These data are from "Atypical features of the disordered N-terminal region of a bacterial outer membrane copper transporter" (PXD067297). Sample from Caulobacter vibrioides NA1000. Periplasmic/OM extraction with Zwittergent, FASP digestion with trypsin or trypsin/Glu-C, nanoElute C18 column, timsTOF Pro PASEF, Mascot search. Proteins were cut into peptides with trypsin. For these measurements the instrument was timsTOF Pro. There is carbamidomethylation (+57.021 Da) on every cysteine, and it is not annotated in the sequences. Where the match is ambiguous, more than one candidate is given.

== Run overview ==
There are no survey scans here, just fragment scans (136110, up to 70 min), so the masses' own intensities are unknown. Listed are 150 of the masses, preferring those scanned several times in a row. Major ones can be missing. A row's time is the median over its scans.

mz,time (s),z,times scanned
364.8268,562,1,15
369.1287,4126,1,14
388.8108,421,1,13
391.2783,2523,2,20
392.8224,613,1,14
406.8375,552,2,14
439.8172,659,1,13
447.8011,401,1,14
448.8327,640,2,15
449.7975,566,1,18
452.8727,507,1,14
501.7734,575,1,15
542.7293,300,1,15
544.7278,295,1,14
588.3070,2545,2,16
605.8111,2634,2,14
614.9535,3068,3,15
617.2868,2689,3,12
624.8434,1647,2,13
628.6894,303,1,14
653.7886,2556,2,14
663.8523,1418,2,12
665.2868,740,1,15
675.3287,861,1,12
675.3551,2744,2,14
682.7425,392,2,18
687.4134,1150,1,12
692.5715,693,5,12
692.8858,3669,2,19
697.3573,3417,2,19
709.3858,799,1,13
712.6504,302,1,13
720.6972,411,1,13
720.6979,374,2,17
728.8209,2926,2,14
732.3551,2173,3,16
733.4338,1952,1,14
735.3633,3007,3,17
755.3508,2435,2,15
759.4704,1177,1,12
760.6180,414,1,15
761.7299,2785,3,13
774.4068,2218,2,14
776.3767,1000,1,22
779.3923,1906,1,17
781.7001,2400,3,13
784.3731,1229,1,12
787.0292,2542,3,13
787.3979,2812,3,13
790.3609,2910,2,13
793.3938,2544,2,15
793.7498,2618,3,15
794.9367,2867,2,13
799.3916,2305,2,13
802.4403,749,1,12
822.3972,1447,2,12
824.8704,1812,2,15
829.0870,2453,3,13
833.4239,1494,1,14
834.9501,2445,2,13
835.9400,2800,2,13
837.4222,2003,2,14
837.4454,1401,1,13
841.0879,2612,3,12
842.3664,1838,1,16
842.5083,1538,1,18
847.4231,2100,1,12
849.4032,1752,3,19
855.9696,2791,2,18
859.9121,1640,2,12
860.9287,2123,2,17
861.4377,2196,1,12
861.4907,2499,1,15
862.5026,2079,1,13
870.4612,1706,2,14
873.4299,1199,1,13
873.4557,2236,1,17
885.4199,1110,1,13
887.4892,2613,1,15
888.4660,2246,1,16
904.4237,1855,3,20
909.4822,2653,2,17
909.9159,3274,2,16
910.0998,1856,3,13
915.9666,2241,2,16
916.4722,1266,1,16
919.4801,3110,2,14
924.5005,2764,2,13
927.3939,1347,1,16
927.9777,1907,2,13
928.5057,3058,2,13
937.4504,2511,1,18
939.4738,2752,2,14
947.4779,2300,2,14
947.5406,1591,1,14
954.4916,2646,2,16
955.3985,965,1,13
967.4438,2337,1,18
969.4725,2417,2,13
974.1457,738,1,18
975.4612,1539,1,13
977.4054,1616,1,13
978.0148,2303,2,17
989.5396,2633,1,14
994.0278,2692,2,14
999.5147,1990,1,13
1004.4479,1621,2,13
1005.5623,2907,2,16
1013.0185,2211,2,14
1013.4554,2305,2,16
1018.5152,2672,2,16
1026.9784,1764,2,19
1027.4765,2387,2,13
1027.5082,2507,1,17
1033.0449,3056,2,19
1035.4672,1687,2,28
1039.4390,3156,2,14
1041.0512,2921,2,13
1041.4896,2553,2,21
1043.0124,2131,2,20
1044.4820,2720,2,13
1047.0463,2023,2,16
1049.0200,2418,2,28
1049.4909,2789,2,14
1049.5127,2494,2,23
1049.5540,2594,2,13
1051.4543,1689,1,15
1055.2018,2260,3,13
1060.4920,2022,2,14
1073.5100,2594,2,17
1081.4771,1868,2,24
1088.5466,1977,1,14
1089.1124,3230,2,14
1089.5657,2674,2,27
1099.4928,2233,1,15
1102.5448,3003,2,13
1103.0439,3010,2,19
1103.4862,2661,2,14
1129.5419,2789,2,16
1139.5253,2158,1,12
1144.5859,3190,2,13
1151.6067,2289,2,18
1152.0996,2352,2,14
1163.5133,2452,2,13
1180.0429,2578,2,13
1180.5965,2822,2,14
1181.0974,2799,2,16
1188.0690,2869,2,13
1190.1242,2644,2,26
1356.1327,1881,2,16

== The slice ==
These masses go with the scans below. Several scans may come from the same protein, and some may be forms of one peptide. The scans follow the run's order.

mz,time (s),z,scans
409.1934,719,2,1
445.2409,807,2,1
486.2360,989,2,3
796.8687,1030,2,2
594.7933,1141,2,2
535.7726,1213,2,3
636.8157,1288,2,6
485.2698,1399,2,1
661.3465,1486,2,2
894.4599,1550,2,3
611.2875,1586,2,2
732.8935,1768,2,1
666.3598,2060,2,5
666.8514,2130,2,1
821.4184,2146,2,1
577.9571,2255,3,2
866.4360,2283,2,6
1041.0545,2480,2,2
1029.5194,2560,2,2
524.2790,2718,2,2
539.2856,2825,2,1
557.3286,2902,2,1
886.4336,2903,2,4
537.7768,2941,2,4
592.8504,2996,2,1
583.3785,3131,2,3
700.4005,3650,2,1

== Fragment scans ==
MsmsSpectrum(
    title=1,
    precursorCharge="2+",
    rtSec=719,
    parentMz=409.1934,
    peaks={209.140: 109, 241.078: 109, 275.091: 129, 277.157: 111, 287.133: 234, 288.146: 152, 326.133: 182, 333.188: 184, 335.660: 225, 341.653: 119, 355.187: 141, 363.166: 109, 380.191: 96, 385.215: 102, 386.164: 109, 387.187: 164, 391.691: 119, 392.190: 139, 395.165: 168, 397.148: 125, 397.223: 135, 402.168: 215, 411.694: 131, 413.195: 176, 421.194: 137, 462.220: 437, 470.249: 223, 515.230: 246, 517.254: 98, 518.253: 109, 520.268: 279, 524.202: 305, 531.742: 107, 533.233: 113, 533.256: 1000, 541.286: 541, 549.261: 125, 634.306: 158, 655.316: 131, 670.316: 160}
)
Candidate peptides:
* FHAGEEK 0.95
Peak identities: [(335.66, "y6++"), (387.19, "y3-H2O+"), (395.17, "internal-HAGE"), (413.20, "b4+"), (462.22, "y4+"), (533.26, "y5+"), (670.32, "y6+")]

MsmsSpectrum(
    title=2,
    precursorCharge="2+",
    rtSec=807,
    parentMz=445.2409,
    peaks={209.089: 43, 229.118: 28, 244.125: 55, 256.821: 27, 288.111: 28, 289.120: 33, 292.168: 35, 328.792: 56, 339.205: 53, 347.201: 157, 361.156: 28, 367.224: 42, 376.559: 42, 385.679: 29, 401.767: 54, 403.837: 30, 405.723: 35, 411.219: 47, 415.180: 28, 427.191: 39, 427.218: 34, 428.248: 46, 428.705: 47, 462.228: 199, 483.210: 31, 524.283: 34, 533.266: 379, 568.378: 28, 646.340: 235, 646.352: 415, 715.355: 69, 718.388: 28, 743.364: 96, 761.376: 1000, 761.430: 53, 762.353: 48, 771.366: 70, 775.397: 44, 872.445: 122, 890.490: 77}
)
Candidate peptides:
* KDLADTAR 0.99
Peak identities: [(229.12, "internal-DL"), (244.13, "b2+"), (339.21, "b3-H2O+"), (347.20, "y3+"), (411.22, "b4-NH3+"), (415.18, "internal-DLAD"), (428.25, "b4+"), (462.23, "y4+"), (533.27, "y5+"), (646.35, "y6+"), (715.36, "b7+"), (743.36, "y7-H2O+"), (761.38, "y7+")]

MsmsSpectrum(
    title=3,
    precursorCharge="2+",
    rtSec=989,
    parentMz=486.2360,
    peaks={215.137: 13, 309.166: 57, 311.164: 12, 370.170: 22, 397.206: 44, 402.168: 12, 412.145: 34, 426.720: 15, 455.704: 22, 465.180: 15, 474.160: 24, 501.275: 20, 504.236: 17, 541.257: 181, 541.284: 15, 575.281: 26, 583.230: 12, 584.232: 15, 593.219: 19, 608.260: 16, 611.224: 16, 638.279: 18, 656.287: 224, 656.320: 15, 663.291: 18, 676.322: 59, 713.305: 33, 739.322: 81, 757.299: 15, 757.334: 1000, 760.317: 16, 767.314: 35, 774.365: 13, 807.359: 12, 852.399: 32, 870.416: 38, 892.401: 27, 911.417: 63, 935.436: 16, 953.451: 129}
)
Candidate peptides:
* TLTDGSSYK 0.99
Peak identities: [(215.14, "b2+"), (370.17, "y7-H2O++"), (397.21, "y3+"), (541.26, "y5+"), (638.28, "y6-H2O+"), (656.29, "y6+"), (739.32, "y7-H2O+"), (757.33, "y7+"), (807.36, "b8-H2O+"), (852.40, "y8-H2O+"), (870.42, "y8+")]

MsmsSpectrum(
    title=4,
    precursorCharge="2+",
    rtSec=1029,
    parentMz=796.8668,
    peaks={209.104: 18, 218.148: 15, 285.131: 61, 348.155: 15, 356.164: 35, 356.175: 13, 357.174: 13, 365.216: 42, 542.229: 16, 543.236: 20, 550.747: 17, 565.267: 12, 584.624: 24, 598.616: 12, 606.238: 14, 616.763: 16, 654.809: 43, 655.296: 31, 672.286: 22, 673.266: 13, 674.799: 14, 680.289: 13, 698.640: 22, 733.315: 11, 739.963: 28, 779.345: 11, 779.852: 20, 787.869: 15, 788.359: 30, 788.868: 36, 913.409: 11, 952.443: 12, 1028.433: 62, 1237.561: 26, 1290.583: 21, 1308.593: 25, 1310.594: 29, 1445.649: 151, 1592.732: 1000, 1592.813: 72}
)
Compared with scan 1, this peptide measures about 775.35 Da heavier. Moved by the same mass: that scan's y4+ to 1237.56 (y11+ here), y5+ to 1308.59 (y12+ here), y6+ to 1445.65 (y13+ here).
Candidate peptides:
* FHAGEEKNDAEFAK 0.99
Peak identities: [(218.15, "y2+"), (285.13, "b2+"), (348.16, "internal-AEF"), (356.16, "b3+"), (365.22, "y3+"), (542.23, "b5+"), (606.24, "b11-NH3++"), (654.81, "y12++"), (787.87, "prec-H2O++"), (788.36, "prec-NH3++"), (913.41, "b8+"), (1028.43, "b9+"), (1237.56, "y11+"), (1290.58, "y12-H2O+"), (1308.59, "y12+"), (1445.65, "y13+")]

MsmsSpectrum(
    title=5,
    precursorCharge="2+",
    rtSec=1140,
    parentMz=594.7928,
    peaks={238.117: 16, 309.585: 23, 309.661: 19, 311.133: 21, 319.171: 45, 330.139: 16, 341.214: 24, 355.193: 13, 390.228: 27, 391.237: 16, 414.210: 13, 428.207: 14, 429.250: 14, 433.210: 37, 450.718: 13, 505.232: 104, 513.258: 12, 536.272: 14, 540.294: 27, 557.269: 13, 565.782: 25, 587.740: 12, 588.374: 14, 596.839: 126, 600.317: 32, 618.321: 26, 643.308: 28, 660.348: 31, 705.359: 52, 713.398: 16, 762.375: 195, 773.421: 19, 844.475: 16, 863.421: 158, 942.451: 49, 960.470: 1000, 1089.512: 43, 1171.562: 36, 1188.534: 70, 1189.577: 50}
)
Candidate peptides:
* VEPTGSLADSGR 0.99
Peak identities: [(309.66, "y6++"), (319.17, "y3+"), (505.23, "y5+"), (600.32, "y6-H2O+"), (618.32, "y6+"), (705.36, "y7+"), (762.38, "y8+"), (863.42, "y9+"), (942.45, "y10-H2O+"), (960.47, "y10+"), (1089.51, "y11+")]

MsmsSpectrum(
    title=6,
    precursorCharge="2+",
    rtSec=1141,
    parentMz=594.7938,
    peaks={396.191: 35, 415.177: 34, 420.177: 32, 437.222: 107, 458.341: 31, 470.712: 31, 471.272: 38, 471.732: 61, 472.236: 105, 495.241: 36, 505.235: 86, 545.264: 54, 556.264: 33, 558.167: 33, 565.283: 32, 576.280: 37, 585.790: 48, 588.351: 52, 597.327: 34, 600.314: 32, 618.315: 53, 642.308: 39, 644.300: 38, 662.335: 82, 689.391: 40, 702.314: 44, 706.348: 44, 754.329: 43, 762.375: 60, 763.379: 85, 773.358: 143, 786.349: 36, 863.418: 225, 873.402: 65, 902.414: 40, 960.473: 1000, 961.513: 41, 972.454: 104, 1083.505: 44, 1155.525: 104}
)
The same precursor as scan 5 and at about the same time. Shared peaks include scan 5's y5+, y6+, y8+, y9+ and y10+.
Candidate peptides:
* VEPTGSLADSGR 0.99
Peak identities: [(471.73, "y10-H2O++"), (472.24, "y10-NH3++"), (505.24, "y5+"), (545.26, "y11++"), (585.79, "prec-H2O++"), (600.31, "y6-H2O+"), (618.32, "y6+"), (762.38, "y8+"), (863.42, "y9+"), (960.47, "y10+")]

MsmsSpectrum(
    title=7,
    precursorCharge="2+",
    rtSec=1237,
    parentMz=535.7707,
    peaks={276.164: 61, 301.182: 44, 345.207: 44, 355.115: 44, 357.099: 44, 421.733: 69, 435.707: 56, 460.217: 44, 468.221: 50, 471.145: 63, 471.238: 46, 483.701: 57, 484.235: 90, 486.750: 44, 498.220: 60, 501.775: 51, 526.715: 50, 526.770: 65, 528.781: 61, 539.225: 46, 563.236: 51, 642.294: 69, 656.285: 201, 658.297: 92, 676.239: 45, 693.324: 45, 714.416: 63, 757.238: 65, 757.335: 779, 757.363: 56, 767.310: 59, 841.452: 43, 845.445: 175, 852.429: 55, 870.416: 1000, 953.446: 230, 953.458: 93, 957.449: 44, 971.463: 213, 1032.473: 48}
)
Relative to scan 3, this peptide measures about 99.07 Da heavier. The peaks in common include scan 3's y6+, y7+ and y8+.
Candidate peptides:
* VTLTDGSSYK 0.99
Peak identities: [(435.71, "y8++"), (484.24, "y4+"), (526.77, "prec-H2O++"), (656.29, "y6+"), (757.34, "y7+"), (870.42, "y8+"), (953.46, "y9-H2O+"), (971.46, "y9+")]

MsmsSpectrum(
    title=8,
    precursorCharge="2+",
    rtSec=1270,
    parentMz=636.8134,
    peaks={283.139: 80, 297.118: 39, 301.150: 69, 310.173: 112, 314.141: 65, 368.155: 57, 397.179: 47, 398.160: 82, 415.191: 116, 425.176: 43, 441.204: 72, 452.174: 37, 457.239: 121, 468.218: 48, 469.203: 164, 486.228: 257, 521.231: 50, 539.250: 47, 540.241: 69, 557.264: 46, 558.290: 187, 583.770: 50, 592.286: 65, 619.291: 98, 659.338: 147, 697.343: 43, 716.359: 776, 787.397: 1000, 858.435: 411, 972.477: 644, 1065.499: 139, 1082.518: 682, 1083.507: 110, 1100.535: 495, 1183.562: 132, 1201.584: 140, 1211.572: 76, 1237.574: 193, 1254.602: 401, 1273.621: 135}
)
Candidate peptides:
* ATQNAAGTTFYK 0.99
Peak identities: [(283.14, "b3-H2O+"), (301.15, "b3+"), (310.17, "y2+"), (397.18, "b4-H2O+"), (398.16, "b4-NH3+"), (415.19, "b4+"), (457.24, "y3+"), (468.22, "b5-H2O+"), (469.20, "b5-NH3+"), (486.23, "b5+"), (539.25, "b6-H2O+"), (540.24, "b6-NH3+"), (557.26, "b6+"), (558.29, "y4+"), (592.29, "y11-H2O++"), (659.34, "y5+"), (716.36, "y6+"), (787.40, "y7+"), (858.44, "y8+"), (972.48, "y9+"), (1082.52, "y10-H2O+"), (1083.51, "y10-NH3+"), (1100.54, "y10+"), (1183.56, "y11-H2O+"), (1201.58, "y11+")]

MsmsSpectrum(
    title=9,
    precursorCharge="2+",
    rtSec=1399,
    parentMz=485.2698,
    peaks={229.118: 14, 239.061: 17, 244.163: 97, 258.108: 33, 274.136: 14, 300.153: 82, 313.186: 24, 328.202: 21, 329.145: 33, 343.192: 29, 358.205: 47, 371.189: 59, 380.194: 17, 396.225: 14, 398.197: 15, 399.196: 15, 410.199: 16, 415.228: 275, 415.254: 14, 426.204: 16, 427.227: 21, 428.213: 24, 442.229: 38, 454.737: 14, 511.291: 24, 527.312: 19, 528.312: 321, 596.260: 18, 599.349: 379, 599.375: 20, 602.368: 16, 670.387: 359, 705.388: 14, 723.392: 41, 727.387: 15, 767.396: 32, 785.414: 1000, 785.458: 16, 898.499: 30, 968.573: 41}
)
Candidate peptides:
* ALDAALGNPK 0.99
Peak identities: [(229.12, "internal-LD"), (244.16, "y2+"), (258.11, "internal-DAA"), (300.15, "b3+"), (313.19, "internal-AALG"), (358.21, "y3+"), (371.19, "b4+"), (398.20, "y4-NH3+"), (415.23, "y4+"), (442.23, "b5+"), (511.29, "y5-NH3+"), (528.31, "y5+"), (599.35, "y6+"), (670.39, "y7+"), (767.40, "y8-H2O+"), (785.41, "y8+"), (898.50, "y9+")]

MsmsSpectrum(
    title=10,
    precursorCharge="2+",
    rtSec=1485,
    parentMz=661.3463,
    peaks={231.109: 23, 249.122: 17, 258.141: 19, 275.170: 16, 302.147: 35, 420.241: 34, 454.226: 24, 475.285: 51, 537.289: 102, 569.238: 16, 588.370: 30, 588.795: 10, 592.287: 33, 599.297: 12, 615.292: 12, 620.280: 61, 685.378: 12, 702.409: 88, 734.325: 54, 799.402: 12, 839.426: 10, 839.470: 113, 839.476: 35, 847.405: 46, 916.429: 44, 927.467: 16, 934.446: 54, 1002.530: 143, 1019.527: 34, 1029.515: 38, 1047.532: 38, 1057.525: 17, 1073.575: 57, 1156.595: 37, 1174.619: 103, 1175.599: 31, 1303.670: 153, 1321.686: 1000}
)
Candidate peptides:
* FTAYHNISLQK 0.50
* FTAYHNLSLQK 0.50
Peak identities, assuming the first: [(231.11, "b2-H2O+"), (249.12, "b2+"), (258.14, "y2-NH3+"), (275.17, "y2+"), (302.15, "b3-H2O+"), (420.24, "y7++"), (475.29, "y4+"), (537.29, "y9++"), (588.37, "y5+"), (592.29, "a5+"), (620.28, "b5+"), (685.38, "y6-NH3+"), (702.41, "y6+"), (734.33, "b6+"), (839.48, "y7+"), (847.41, "b7+"), (916.43, "b8-H2O+"), (934.45, "b8+"), (1002.53, "y8+"), (1019.53, "a9+"), (1029.52, "b9-H2O+"), (1047.53, "b9+"), (1073.58, "y9+"), (1156.60, "y10-H2O+"), (1174.62, "y10+"), (1175.60, "b10+"), (1321.69, "prec+")]

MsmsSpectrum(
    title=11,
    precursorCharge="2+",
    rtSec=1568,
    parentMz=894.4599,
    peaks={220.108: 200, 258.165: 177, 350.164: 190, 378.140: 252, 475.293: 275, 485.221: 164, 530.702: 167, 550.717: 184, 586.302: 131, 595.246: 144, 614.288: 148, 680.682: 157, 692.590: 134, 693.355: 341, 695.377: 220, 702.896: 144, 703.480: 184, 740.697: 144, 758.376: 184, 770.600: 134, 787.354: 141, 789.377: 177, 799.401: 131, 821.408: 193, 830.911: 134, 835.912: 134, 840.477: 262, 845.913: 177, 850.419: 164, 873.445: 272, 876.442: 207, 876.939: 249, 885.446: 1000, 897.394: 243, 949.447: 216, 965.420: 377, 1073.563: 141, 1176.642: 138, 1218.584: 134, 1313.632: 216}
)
Candidate peptides:
* VHTEFTAYHNISLQK 0.45
* VHTEFTAYHNLSLQK 0.45
Peak identities, assuming the first: [(475.29, "y4+"), (586.30, "a5+"), (614.29, "b5+"), (821.41, "b14++"), (835.91, "y14-H2O++"), (885.45, "prec-H2O++"), (949.45, "b8+"), (1073.56, "y9+"), (1313.63, "b11+")]

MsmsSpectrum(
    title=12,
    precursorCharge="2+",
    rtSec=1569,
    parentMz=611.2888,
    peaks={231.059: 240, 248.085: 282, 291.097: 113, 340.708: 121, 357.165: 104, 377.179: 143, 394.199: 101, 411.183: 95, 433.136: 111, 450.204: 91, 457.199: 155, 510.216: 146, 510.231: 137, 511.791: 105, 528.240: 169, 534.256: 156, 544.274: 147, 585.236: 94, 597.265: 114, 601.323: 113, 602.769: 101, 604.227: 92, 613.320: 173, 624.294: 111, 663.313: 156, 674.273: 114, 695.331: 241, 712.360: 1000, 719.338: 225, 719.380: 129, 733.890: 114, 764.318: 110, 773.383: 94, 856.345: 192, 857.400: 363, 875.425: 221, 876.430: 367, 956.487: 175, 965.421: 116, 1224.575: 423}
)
Candidate peptides:
* ALAANGDVYVND 0.60
Peak identities: [(231.06, "y2-NH3+"), (248.09, "y2+"), (510.22, "y4+"), (602.77, "prec-NH3++"), (695.33, "b8-NH3+"), (712.36, "b8+"), (764.32, "y7-NH3+"), (857.40, "b9-H2O+"), (875.43, "b9+"), (956.49, "b10-H2O+")]

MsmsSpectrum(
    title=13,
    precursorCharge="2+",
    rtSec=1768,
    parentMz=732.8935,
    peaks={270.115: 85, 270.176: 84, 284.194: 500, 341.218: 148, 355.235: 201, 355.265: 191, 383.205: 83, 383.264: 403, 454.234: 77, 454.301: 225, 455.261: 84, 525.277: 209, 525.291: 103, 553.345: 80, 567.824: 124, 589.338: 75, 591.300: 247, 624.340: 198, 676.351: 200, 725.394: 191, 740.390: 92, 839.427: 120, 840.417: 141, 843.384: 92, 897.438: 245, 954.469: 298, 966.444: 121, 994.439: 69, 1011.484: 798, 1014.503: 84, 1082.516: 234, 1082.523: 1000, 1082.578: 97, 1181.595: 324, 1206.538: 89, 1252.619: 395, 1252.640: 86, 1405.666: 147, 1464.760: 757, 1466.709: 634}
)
Candidate peptides:
* IVAVAGGGDTVAALNH 0.99
Peak identities: [(270.12, "y2+"), (284.19, "b3+"), (341.22, "internal-VAVA"), (355.24, "internal-VAAL"), (383.21, "y3+"), (383.26, "b4+"), (454.23, "y4+"), (454.30, "b5+"), (525.28, "y5+"), (591.30, "y13++"), (624.34, "y6+"), (676.35, "y15++"), (725.39, "y7+"), (740.39, "b9+"), (840.42, "y8+"), (897.44, "y9+"), (954.47, "y10+"), (994.44, "y11-NH3+"), (1011.48, "y11+"), (1082.52, "y12+"), (1082.58, "b13+"), (1181.60, "y13+"), (1252.62, "y14+")]

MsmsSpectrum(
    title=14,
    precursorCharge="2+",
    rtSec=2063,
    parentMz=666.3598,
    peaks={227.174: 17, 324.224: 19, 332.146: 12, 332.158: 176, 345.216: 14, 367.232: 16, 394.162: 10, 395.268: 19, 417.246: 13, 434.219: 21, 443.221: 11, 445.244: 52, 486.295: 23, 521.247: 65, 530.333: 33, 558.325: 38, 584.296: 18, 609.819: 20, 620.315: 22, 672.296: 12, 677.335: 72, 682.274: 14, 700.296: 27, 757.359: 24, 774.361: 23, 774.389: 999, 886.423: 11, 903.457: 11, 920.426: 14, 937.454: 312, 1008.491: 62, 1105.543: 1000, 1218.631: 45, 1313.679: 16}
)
Candidate peptides:
* LLPAYPGVSMQR 0.99
Peak identities: [(227.17, "b2+"), (324.22, "b3+"), (332.16, "internal-PAY"), (395.27, "b4+"), (434.22, "y3+"), (445.24, "internal-LPAY"), (521.25, "y4+"), (530.33, "a5+"), (558.33, "b5+"), (609.82, "y11++"), (620.32, "y5+"), (677.34, "y6+"), (757.36, "y7-NH3+"), (774.39, "y7+"), (920.43, "y8-NH3+"), (937.45, "y8+"), (1008.49, "y9+"), (1105.54, "y10+"), (1218.63, "y11+")]

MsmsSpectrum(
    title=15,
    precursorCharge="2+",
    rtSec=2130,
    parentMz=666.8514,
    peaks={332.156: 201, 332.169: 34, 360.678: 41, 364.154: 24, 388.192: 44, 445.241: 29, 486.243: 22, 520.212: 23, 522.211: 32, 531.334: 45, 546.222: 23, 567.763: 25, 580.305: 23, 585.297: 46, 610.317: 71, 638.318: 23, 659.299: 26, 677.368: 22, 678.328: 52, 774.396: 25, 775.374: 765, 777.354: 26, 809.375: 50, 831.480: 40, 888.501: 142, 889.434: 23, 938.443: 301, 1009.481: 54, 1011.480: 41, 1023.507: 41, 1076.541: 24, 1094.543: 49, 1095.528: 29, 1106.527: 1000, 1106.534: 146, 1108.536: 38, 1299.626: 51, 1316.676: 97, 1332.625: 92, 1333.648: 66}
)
Relative to scan 14, this peptide measures about 0.98 Da heavier. Moved by the same mass: scan 14's y6+ to 678.33, y7+ to 775.37, y8+ to 938.44, y9+ to 1009.48, y10+ to 1106.53.
Candidate peptides:
* LLPAYPGVSMQ[+0.9840]R 0.90
Peak identities: [(388.19, "y7++"), (610.32, "y11++"), (678.33, "y6+"), (775.37, "y7+"), (938.44, "y8+"), (1009.48, "y9+"), (1106.53, "y10+")]

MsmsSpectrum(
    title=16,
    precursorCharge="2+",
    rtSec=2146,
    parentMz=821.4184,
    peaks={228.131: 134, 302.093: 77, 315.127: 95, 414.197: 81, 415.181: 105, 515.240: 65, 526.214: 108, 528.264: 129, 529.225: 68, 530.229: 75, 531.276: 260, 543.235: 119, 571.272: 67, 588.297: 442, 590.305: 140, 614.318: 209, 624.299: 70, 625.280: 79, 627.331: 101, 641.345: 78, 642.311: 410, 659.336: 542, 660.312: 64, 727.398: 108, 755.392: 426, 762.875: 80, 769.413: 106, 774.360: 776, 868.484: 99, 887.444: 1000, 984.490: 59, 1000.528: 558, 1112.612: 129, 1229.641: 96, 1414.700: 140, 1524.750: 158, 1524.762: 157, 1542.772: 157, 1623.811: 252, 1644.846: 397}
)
Candidate peptides:
* VQADDLILDAGPESAK 0.99
Peak identities: [(228.13, "b2+"), (315.13, "internal-QAD"), (414.20, "b4+"), (415.18, "internal-ADDL"), (529.23, "b5+"), (531.28, "y5+"), (571.27, "y6-NH3+"), (588.30, "y6+"), (614.32, "a6+"), (624.30, "b6-H2O+"), (625.28, "b6-NH3+"), (642.31, "b6+"), (659.34, "y7+"), (727.40, "a7+"), (755.39, "b7+"), (762.88, "y15-H2O++"), (774.36, "y8+"), (868.48, "b8+"), (887.44, "y9+"), (1000.53, "y10+"), (1414.70, "y14+"), (1524.75, "y15-H2O+"), (1542.77, "y15+")]

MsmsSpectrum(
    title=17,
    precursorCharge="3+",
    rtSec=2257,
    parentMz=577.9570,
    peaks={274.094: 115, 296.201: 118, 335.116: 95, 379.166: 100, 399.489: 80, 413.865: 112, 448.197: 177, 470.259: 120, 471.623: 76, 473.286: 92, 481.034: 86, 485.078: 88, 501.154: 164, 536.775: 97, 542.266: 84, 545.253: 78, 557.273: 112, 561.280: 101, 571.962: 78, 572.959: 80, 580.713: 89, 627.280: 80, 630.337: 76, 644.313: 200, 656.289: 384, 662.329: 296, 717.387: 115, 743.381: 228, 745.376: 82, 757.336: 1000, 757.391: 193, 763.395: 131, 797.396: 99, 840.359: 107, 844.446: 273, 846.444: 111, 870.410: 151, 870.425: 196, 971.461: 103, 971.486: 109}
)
Relative to scan 7, the neutral mass is about 661.32 Da heavier. The peaks in common include scan 7's y6+, y7+, y8+ and y9+.
Candidate peptides:
* YHFITVTLTDGSSYK 0.99
Peak identities: [(379.17, "y7++"), (448.20, "b3+"), (561.28, "b4+"), (644.31, "b5-H2O+"), (656.29, "y6+"), (662.33, "b5+"), (743.38, "b6-H2O+"), (757.34, "y7+"), (870.43, "y8+"), (971.46, "y9+")]

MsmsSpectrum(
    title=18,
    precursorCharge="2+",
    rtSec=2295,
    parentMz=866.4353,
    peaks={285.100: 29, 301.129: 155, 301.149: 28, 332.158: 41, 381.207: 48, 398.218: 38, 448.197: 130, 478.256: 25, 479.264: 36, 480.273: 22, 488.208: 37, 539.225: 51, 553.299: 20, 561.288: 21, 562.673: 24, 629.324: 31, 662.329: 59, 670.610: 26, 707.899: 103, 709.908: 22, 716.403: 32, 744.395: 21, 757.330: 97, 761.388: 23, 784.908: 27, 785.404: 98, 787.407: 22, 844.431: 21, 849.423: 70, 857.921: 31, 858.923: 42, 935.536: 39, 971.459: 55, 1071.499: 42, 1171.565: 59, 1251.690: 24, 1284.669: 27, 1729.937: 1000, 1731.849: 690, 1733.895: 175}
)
The same neutral mass as scan 17, at another charge. Recurring here: scan 17's b3+, b4+, b5+, y7+ and y9+.
Candidate peptides:
* YHFITVTLTDGSSYK 0.99
Peak identities: [(301.13, "b2+"), (398.22, "internal-HFI"), (448.20, "b3+"), (479.26, "b8-H2O++"), (561.29, "b4+"), (662.33, "b5+"), (757.33, "y7+"), (761.39, "b6+"), (784.91, "y14++"), (844.43, "b7-H2O+"), (857.92, "prec-NH3++"), (971.46, "y9+"), (1171.57, "y11+"), (1284.67, "y12+"), (1731.85, "prec+")]

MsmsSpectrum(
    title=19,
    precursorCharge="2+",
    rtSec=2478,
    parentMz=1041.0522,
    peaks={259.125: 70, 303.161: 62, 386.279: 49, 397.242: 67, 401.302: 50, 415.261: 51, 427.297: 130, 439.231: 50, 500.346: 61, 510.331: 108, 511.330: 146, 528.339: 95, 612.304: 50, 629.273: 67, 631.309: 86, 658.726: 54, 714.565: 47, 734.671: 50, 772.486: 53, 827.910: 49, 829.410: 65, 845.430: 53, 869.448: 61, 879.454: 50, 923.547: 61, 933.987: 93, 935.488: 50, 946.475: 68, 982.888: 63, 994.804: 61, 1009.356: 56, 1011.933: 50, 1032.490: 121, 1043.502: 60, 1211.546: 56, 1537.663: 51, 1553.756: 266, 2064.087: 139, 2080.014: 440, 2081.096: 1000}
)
Candidate peptides:
* ITVITPAQVDQAVNGGAGVDR 0.80
Peak identities: [(427.30, "b4+"), (500.35, "a5+"), (510.33, "b5-H2O+"), (528.34, "b5+"), (631.31, "y7+"), (827.91, "y17++"), (923.55, "b9+"), (933.99, "y19++"), (1043.50, "y11+"), (1553.76, "y16+"), (2081.10, "prec+")]

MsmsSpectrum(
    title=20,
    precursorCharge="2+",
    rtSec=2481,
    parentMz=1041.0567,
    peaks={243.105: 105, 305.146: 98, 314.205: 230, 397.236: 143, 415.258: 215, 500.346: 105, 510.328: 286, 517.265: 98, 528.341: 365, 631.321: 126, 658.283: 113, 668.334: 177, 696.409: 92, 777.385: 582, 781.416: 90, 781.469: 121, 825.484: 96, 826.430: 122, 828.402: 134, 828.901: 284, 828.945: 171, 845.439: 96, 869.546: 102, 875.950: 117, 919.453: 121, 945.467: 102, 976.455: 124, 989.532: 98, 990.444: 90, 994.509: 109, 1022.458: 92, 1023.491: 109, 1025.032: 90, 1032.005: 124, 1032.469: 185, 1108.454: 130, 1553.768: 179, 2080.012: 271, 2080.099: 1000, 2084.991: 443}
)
Candidate peptides:
* ITVITPAQVDQAVNGGAGVDR 0.40
Peak identities: [(314.21, "b3+"), (415.26, "internal-TVIT"), (500.35, "a5+"), (510.33, "b5-H2O+"), (517.27, "y5+"), (528.34, "b5+"), (631.32, "y7+"), (777.39, "y16++"), (826.43, "y9-H2O+"), (875.95, "y18-NH3++"), (1553.77, "y16+")]

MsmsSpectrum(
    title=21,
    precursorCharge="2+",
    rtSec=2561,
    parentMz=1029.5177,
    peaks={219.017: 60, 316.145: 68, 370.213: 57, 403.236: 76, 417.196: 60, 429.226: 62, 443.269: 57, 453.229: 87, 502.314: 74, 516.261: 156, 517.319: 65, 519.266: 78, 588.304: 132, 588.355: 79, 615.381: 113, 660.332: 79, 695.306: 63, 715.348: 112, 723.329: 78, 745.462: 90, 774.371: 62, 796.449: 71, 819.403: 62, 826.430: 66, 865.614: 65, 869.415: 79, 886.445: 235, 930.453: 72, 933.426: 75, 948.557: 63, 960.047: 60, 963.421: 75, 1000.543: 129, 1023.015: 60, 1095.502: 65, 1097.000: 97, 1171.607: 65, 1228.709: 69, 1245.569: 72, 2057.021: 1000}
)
Relative to scan 16, this peptide measures about 416.20 Da heavier. The peaks in common include scan 16's y6+, y8+ and y10+. Shifted by that mass: scan 16's b7+ to 1171.61 (b11+ here).
Candidate peptides:
* SLSEVQADDLILDAGPESAK 0.90
Peak identities: [(417.20, "b4+"), (516.26, "b5+"), (588.30, "y6+"), (715.35, "b7+"), (774.37, "y8+"), (1000.54, "y10+"), (1171.61, "b11+")]

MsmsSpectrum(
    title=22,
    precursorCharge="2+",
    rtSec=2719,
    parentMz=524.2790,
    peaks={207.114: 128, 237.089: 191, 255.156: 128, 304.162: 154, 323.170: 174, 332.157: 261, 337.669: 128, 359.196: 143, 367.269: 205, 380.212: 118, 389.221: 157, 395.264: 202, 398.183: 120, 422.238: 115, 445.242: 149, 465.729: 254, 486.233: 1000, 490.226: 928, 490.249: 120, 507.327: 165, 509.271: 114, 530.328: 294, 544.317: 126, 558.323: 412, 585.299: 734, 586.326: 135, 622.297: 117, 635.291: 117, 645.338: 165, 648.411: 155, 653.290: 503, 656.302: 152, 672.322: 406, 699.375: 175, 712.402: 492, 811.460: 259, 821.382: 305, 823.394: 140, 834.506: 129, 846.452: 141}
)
Against scan 14, the neutral mass is about 284.16 Da lighter. The peaks in common include scan 14's b4+ and b5+. Moved by the same mass: that scan's y4+ to 237.09 (y2+ here), y7+ to 490.23 (y5+ here), y8+ to 653.29 (y6+ here), y10+ to 821.38 (y8+ here).
Candidate peptides:
* LLPAYPGVSM 0.99
Peak identities: [(237.09, "y2+"), (332.16, "internal-PAY"), (367.27, "a4+"), (395.26, "b4+"), (445.24, "internal-LPAY"), (486.23, "internal-PAYPG"), (490.23, "y5+"), (530.33, "a5+"), (558.32, "b5+"), (585.30, "internal-PAYPGV"), (635.29, "y6-H2O+"), (653.29, "y6+"), (712.40, "b7+"), (811.46, "b8+"), (821.38, "y8+")]

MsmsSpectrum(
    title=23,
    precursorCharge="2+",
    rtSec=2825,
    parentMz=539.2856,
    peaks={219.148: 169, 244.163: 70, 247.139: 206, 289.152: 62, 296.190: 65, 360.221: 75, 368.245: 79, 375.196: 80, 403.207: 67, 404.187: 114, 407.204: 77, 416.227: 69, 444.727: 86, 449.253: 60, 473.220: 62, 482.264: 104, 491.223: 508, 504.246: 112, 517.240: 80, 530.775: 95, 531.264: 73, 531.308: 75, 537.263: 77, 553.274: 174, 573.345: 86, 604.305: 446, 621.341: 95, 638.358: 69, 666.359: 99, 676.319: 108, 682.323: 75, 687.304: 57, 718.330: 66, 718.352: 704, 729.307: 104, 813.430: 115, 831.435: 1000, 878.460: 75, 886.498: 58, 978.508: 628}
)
Candidate peptides:
* VFLNISTHF 0.99
Peak identities: [(219.15, "a2+"), (247.14, "b2+"), (360.22, "b3+"), (404.19, "y3+"), (416.23, "y7++"), (473.22, "y4-H2O+"), (491.22, "y4+"), (530.78, "prec-NH3++"), (604.31, "y5+"), (718.35, "y6+"), (813.43, "y7-H2O+"), (831.44, "y7+"), (978.51, "y8+")]

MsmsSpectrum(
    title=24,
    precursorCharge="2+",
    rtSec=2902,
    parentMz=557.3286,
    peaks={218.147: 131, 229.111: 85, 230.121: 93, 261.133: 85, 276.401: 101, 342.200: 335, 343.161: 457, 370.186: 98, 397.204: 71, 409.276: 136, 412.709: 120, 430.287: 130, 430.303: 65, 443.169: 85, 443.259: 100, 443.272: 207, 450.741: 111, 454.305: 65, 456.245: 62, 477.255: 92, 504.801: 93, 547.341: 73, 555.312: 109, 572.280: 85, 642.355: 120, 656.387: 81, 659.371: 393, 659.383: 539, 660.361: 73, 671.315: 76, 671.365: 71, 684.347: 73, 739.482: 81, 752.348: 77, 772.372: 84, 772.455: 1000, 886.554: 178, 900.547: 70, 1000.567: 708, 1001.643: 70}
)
Candidate peptides:
* LDLLNN[+0.9840]LVAK 0.75
* LDLLN[+0.9840]NLVAK 0.20
Peak identities, assuming the first: [(218.15, "y2+"), (342.20, "b3+"), (343.16, "internal-LNN[+0.9840]"), (430.30, "y4+"), (443.27, "y8++"), (456.25, "internal-DLLN"), (642.36, "y6-NH3+"), (659.37, "y6+"), (684.35, "b6+"), (772.46, "y7+"), (1000.57, "y9+")]

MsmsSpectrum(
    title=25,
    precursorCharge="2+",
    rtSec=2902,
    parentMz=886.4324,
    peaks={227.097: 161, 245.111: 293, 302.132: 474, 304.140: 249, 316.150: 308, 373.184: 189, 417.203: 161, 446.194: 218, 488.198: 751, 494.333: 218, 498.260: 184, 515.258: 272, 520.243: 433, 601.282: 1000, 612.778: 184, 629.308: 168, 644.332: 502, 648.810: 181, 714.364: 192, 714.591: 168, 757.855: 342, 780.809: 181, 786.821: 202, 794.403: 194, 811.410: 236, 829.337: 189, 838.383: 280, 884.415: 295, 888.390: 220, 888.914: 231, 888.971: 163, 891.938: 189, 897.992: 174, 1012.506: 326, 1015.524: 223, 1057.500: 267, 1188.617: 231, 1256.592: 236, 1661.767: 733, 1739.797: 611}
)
Relative to scan 21, the neutral mass is about 286.17 Da lighter. The peaks in common include that scan's b4+. Shifted by that mass: that scan's y6+ to 302.13 (y3+ here), y8+ to 488.20 (y5+ here), y10+ to 714.36 (y7+ here).
Candidate peptides:
* SLSEVQADDLILDAGPE 0.99
Peak identities: [(245.11, "y2+"), (302.13, "y3+"), (316.15, "internal-SEV"), (417.20, "b4+"), (488.20, "y5+"), (498.26, "b5-H2O+"), (601.28, "y6+"), (644.33, "b6+"), (714.36, "y7+"), (1057.50, "y10+"), (1256.59, "y12+")]

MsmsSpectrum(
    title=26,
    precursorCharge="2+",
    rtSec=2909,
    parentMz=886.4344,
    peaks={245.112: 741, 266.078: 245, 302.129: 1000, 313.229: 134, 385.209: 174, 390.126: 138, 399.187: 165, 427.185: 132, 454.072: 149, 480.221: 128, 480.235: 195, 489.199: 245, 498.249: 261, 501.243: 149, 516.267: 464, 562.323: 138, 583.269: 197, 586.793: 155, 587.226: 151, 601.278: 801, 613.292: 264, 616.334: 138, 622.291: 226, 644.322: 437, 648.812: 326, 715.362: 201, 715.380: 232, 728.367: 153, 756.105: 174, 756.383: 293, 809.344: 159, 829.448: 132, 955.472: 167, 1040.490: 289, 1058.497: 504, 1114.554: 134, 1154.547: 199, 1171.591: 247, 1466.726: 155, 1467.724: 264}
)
Same precursor as scan 25 and at about the same time. The peaks in common include that scan's b6+, y2+, y3+ and y6+.
Candidate peptides:
* SLSEVQADDLILDAGPE 0.90
Peak identities: [(245.11, "y2+"), (302.13, "y3+"), (399.19, "b4-H2O+"), (498.25, "b5-H2O+"), (516.27, "b5+"), (583.27, "y6-H2O+"), (601.28, "y6+"), (644.32, "b6+"), (715.36, "b7+"), (1040.49, "b10-H2O+"), (1058.50, "b10+"), (1154.55, "b11-NH3+"), (1171.59, "b11+"), (1466.73, "y14-H2O+"), (1467.72, "y14-H2O+ isotope")]

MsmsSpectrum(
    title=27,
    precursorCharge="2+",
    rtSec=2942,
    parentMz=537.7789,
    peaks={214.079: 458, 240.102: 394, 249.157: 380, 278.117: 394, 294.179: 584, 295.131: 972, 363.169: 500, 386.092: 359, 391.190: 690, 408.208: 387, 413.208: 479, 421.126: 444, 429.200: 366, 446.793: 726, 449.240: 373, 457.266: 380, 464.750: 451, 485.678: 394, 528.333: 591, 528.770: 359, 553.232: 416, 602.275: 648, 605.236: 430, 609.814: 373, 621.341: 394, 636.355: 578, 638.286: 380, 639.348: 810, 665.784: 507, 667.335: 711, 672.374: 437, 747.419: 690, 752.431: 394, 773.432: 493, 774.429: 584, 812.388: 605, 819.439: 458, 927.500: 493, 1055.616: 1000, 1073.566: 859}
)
Candidate peptides:
* KFDYILFE 0.95
Peak identities: [(295.13, "y2+"), (391.19, "b3+"), (408.21, "y3+"), (528.77, "prec-H2O++"), (667.34, "b5+"), (927.50, "b7+")]

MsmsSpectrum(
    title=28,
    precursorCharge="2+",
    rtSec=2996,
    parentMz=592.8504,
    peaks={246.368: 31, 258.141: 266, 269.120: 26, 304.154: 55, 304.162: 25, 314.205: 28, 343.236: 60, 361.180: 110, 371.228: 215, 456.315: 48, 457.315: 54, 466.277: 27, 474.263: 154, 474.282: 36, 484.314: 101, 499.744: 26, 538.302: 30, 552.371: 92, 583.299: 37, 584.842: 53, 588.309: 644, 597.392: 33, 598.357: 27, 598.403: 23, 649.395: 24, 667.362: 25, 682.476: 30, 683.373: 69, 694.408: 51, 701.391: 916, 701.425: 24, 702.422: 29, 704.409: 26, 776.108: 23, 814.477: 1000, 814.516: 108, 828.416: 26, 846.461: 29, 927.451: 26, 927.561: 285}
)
Candidate peptides: unassigned

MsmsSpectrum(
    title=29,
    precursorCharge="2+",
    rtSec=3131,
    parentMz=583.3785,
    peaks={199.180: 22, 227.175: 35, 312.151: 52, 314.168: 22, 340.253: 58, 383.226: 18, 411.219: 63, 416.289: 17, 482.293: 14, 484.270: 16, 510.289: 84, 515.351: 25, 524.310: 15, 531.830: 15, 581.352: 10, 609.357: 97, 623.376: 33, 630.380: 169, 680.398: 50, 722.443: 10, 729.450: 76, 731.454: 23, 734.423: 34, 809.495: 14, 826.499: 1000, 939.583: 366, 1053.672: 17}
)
Candidate peptides:
* LLLPVDVVVAK 0.99
Peak identities: [(199.18, "a2+"), (227.18, "b2+"), (314.17, "internal-VDV"), (411.22, "internal-PVDV"), (416.29, "y4+"), (510.29, "internal-PVDVV"), (515.35, "y5+"), (609.36, "internal-PVDVVV"), (630.38, "y6+"), (729.45, "y7+"), (826.50, "y8+"), (939.58, "y9+")]

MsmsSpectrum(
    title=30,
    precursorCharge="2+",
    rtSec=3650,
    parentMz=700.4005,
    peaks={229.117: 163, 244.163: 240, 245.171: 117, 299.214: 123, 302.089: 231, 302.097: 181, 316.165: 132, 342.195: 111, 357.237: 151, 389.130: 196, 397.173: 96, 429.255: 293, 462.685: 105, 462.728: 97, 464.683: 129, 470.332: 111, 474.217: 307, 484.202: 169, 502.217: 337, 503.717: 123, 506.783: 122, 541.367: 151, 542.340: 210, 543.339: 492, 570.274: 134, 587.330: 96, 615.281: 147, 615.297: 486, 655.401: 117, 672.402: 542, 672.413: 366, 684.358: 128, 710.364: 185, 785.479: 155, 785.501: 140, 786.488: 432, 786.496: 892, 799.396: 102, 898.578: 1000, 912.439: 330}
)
Candidate peptides:
* SADDLLLMALLPK 0.99
Peak identities: [(244.16, "y2+"), (302.10, "internal-ADD"), (389.13, "b4+"), (429.26, "internal-LLMA"), (470.33, "y4+"), (474.22, "a5+"), (484.20, "b5-H2O+"), (502.22, "b5+"), (541.37, "y5+"), (615.30, "b6+"), (672.41, "y6+"), (710.36, "b7-H2O+"), (785.50, "y7+"), (898.58, "y8+"), (912.44, "b9-H2O+")]

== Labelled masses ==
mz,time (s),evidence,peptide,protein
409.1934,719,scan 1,FHAGEEK,pgk
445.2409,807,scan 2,KDLADTAR,pgk
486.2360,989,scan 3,TLTDGSSYK,rpmE
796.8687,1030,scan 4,FHAGEEKNDAEFAK,pgk
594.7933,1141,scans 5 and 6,VEPTGSLADSGR,Acyl-CoA thioesterase II (A0A0H3C8E4)
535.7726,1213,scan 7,VTLTDGSSYK,rpmE
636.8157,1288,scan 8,ATQNAAGTTFYK,TonB-dependent outer membrane receptor (A0A0H3C8S1)
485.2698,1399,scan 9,ALDAALGNPK,pgk
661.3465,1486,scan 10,FTAYHNISLQK (I or L uncertain),TonB-dependent outer membrane receptor (A0A0H3C8S1)
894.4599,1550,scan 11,VHTEFTAYHNISLQK (I or L uncertain),TonB-dependent outer membrane receptor (A0A0H3C8S1)
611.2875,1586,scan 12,ALAANGDVYVND (uncertain),"pgk, if the peptide is right"
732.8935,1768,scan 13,IVAVAGGGDTVAALNH,pgk
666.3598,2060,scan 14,LLPAYPGVSMQR,pgk
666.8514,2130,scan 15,LLPAYPGVSMQ[+0.9840]R,pgk
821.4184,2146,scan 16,VQADDLILDAGPESAK,pgk
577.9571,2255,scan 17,YHFITVTLTDGSSYK,rpmE
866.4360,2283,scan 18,YHFITVTLTDGSSYK,rpmE
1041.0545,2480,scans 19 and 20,ITVITPAQVDQAVNGGAGVDR (uncertain),"Glycosyltransferase (A0A0H3C5G9), if the peptide is right"
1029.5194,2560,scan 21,SLSEVQADDLILDAGPESAK,pgk
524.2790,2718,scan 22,LLPAYPGVSM,pgk
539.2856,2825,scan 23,VFLNISTHF,TonB-dependent outer membrane receptor (A0A0H3C8S1)
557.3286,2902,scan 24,LDLLNN[+0.9840]LVAK (site uncertain),pgk
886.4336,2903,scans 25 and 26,SLSEVQADDLILDAGPE,pgk
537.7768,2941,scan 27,KFDYILFE,Glycosyltransferase (A0A0H3C5G9)
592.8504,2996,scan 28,unassigned,-
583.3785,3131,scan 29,LLLPVDVVVAK,pgk
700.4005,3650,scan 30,SADDLLLMALLPK,Glycosyltransferase (A0A0H3C5G9)

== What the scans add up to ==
- Scans 1, 2, 4, 9, 13, 14, 15, 16, 21, 22, 24, 25, 26 and 29: 12 peptides of Phosphoglycerate kinase (pgk, B8H4J9). These scans cover residues 119-132, 162-173, 177-186, 202-211, 240-247, 260-270, 282-301 and 347-362 of its 396 residues. Scan 12 may belong here too.
- Scans 3, 7, 17 and 18: 3 peptides of Large ribosomal subunit protein bL31 (rpmE, B8H4M5). These scans cover residues 9-23 of its 76 residues.
- Scans 8, 10, 11 and 23: 4 peptides of TonB-dependent outer membrane receptor (CCNA_01155, A0A0H3C8S1). These scans cover residues 895-921 and 969-977 of its 977 residues.
- Scans 27 and 30: 2 peptides of Glycosyltransferase (CCNA_00466, A0A0H3C5G9). These scans cover residues 107-127 of its 414 residues. Scans 19 and 20 may belong here too.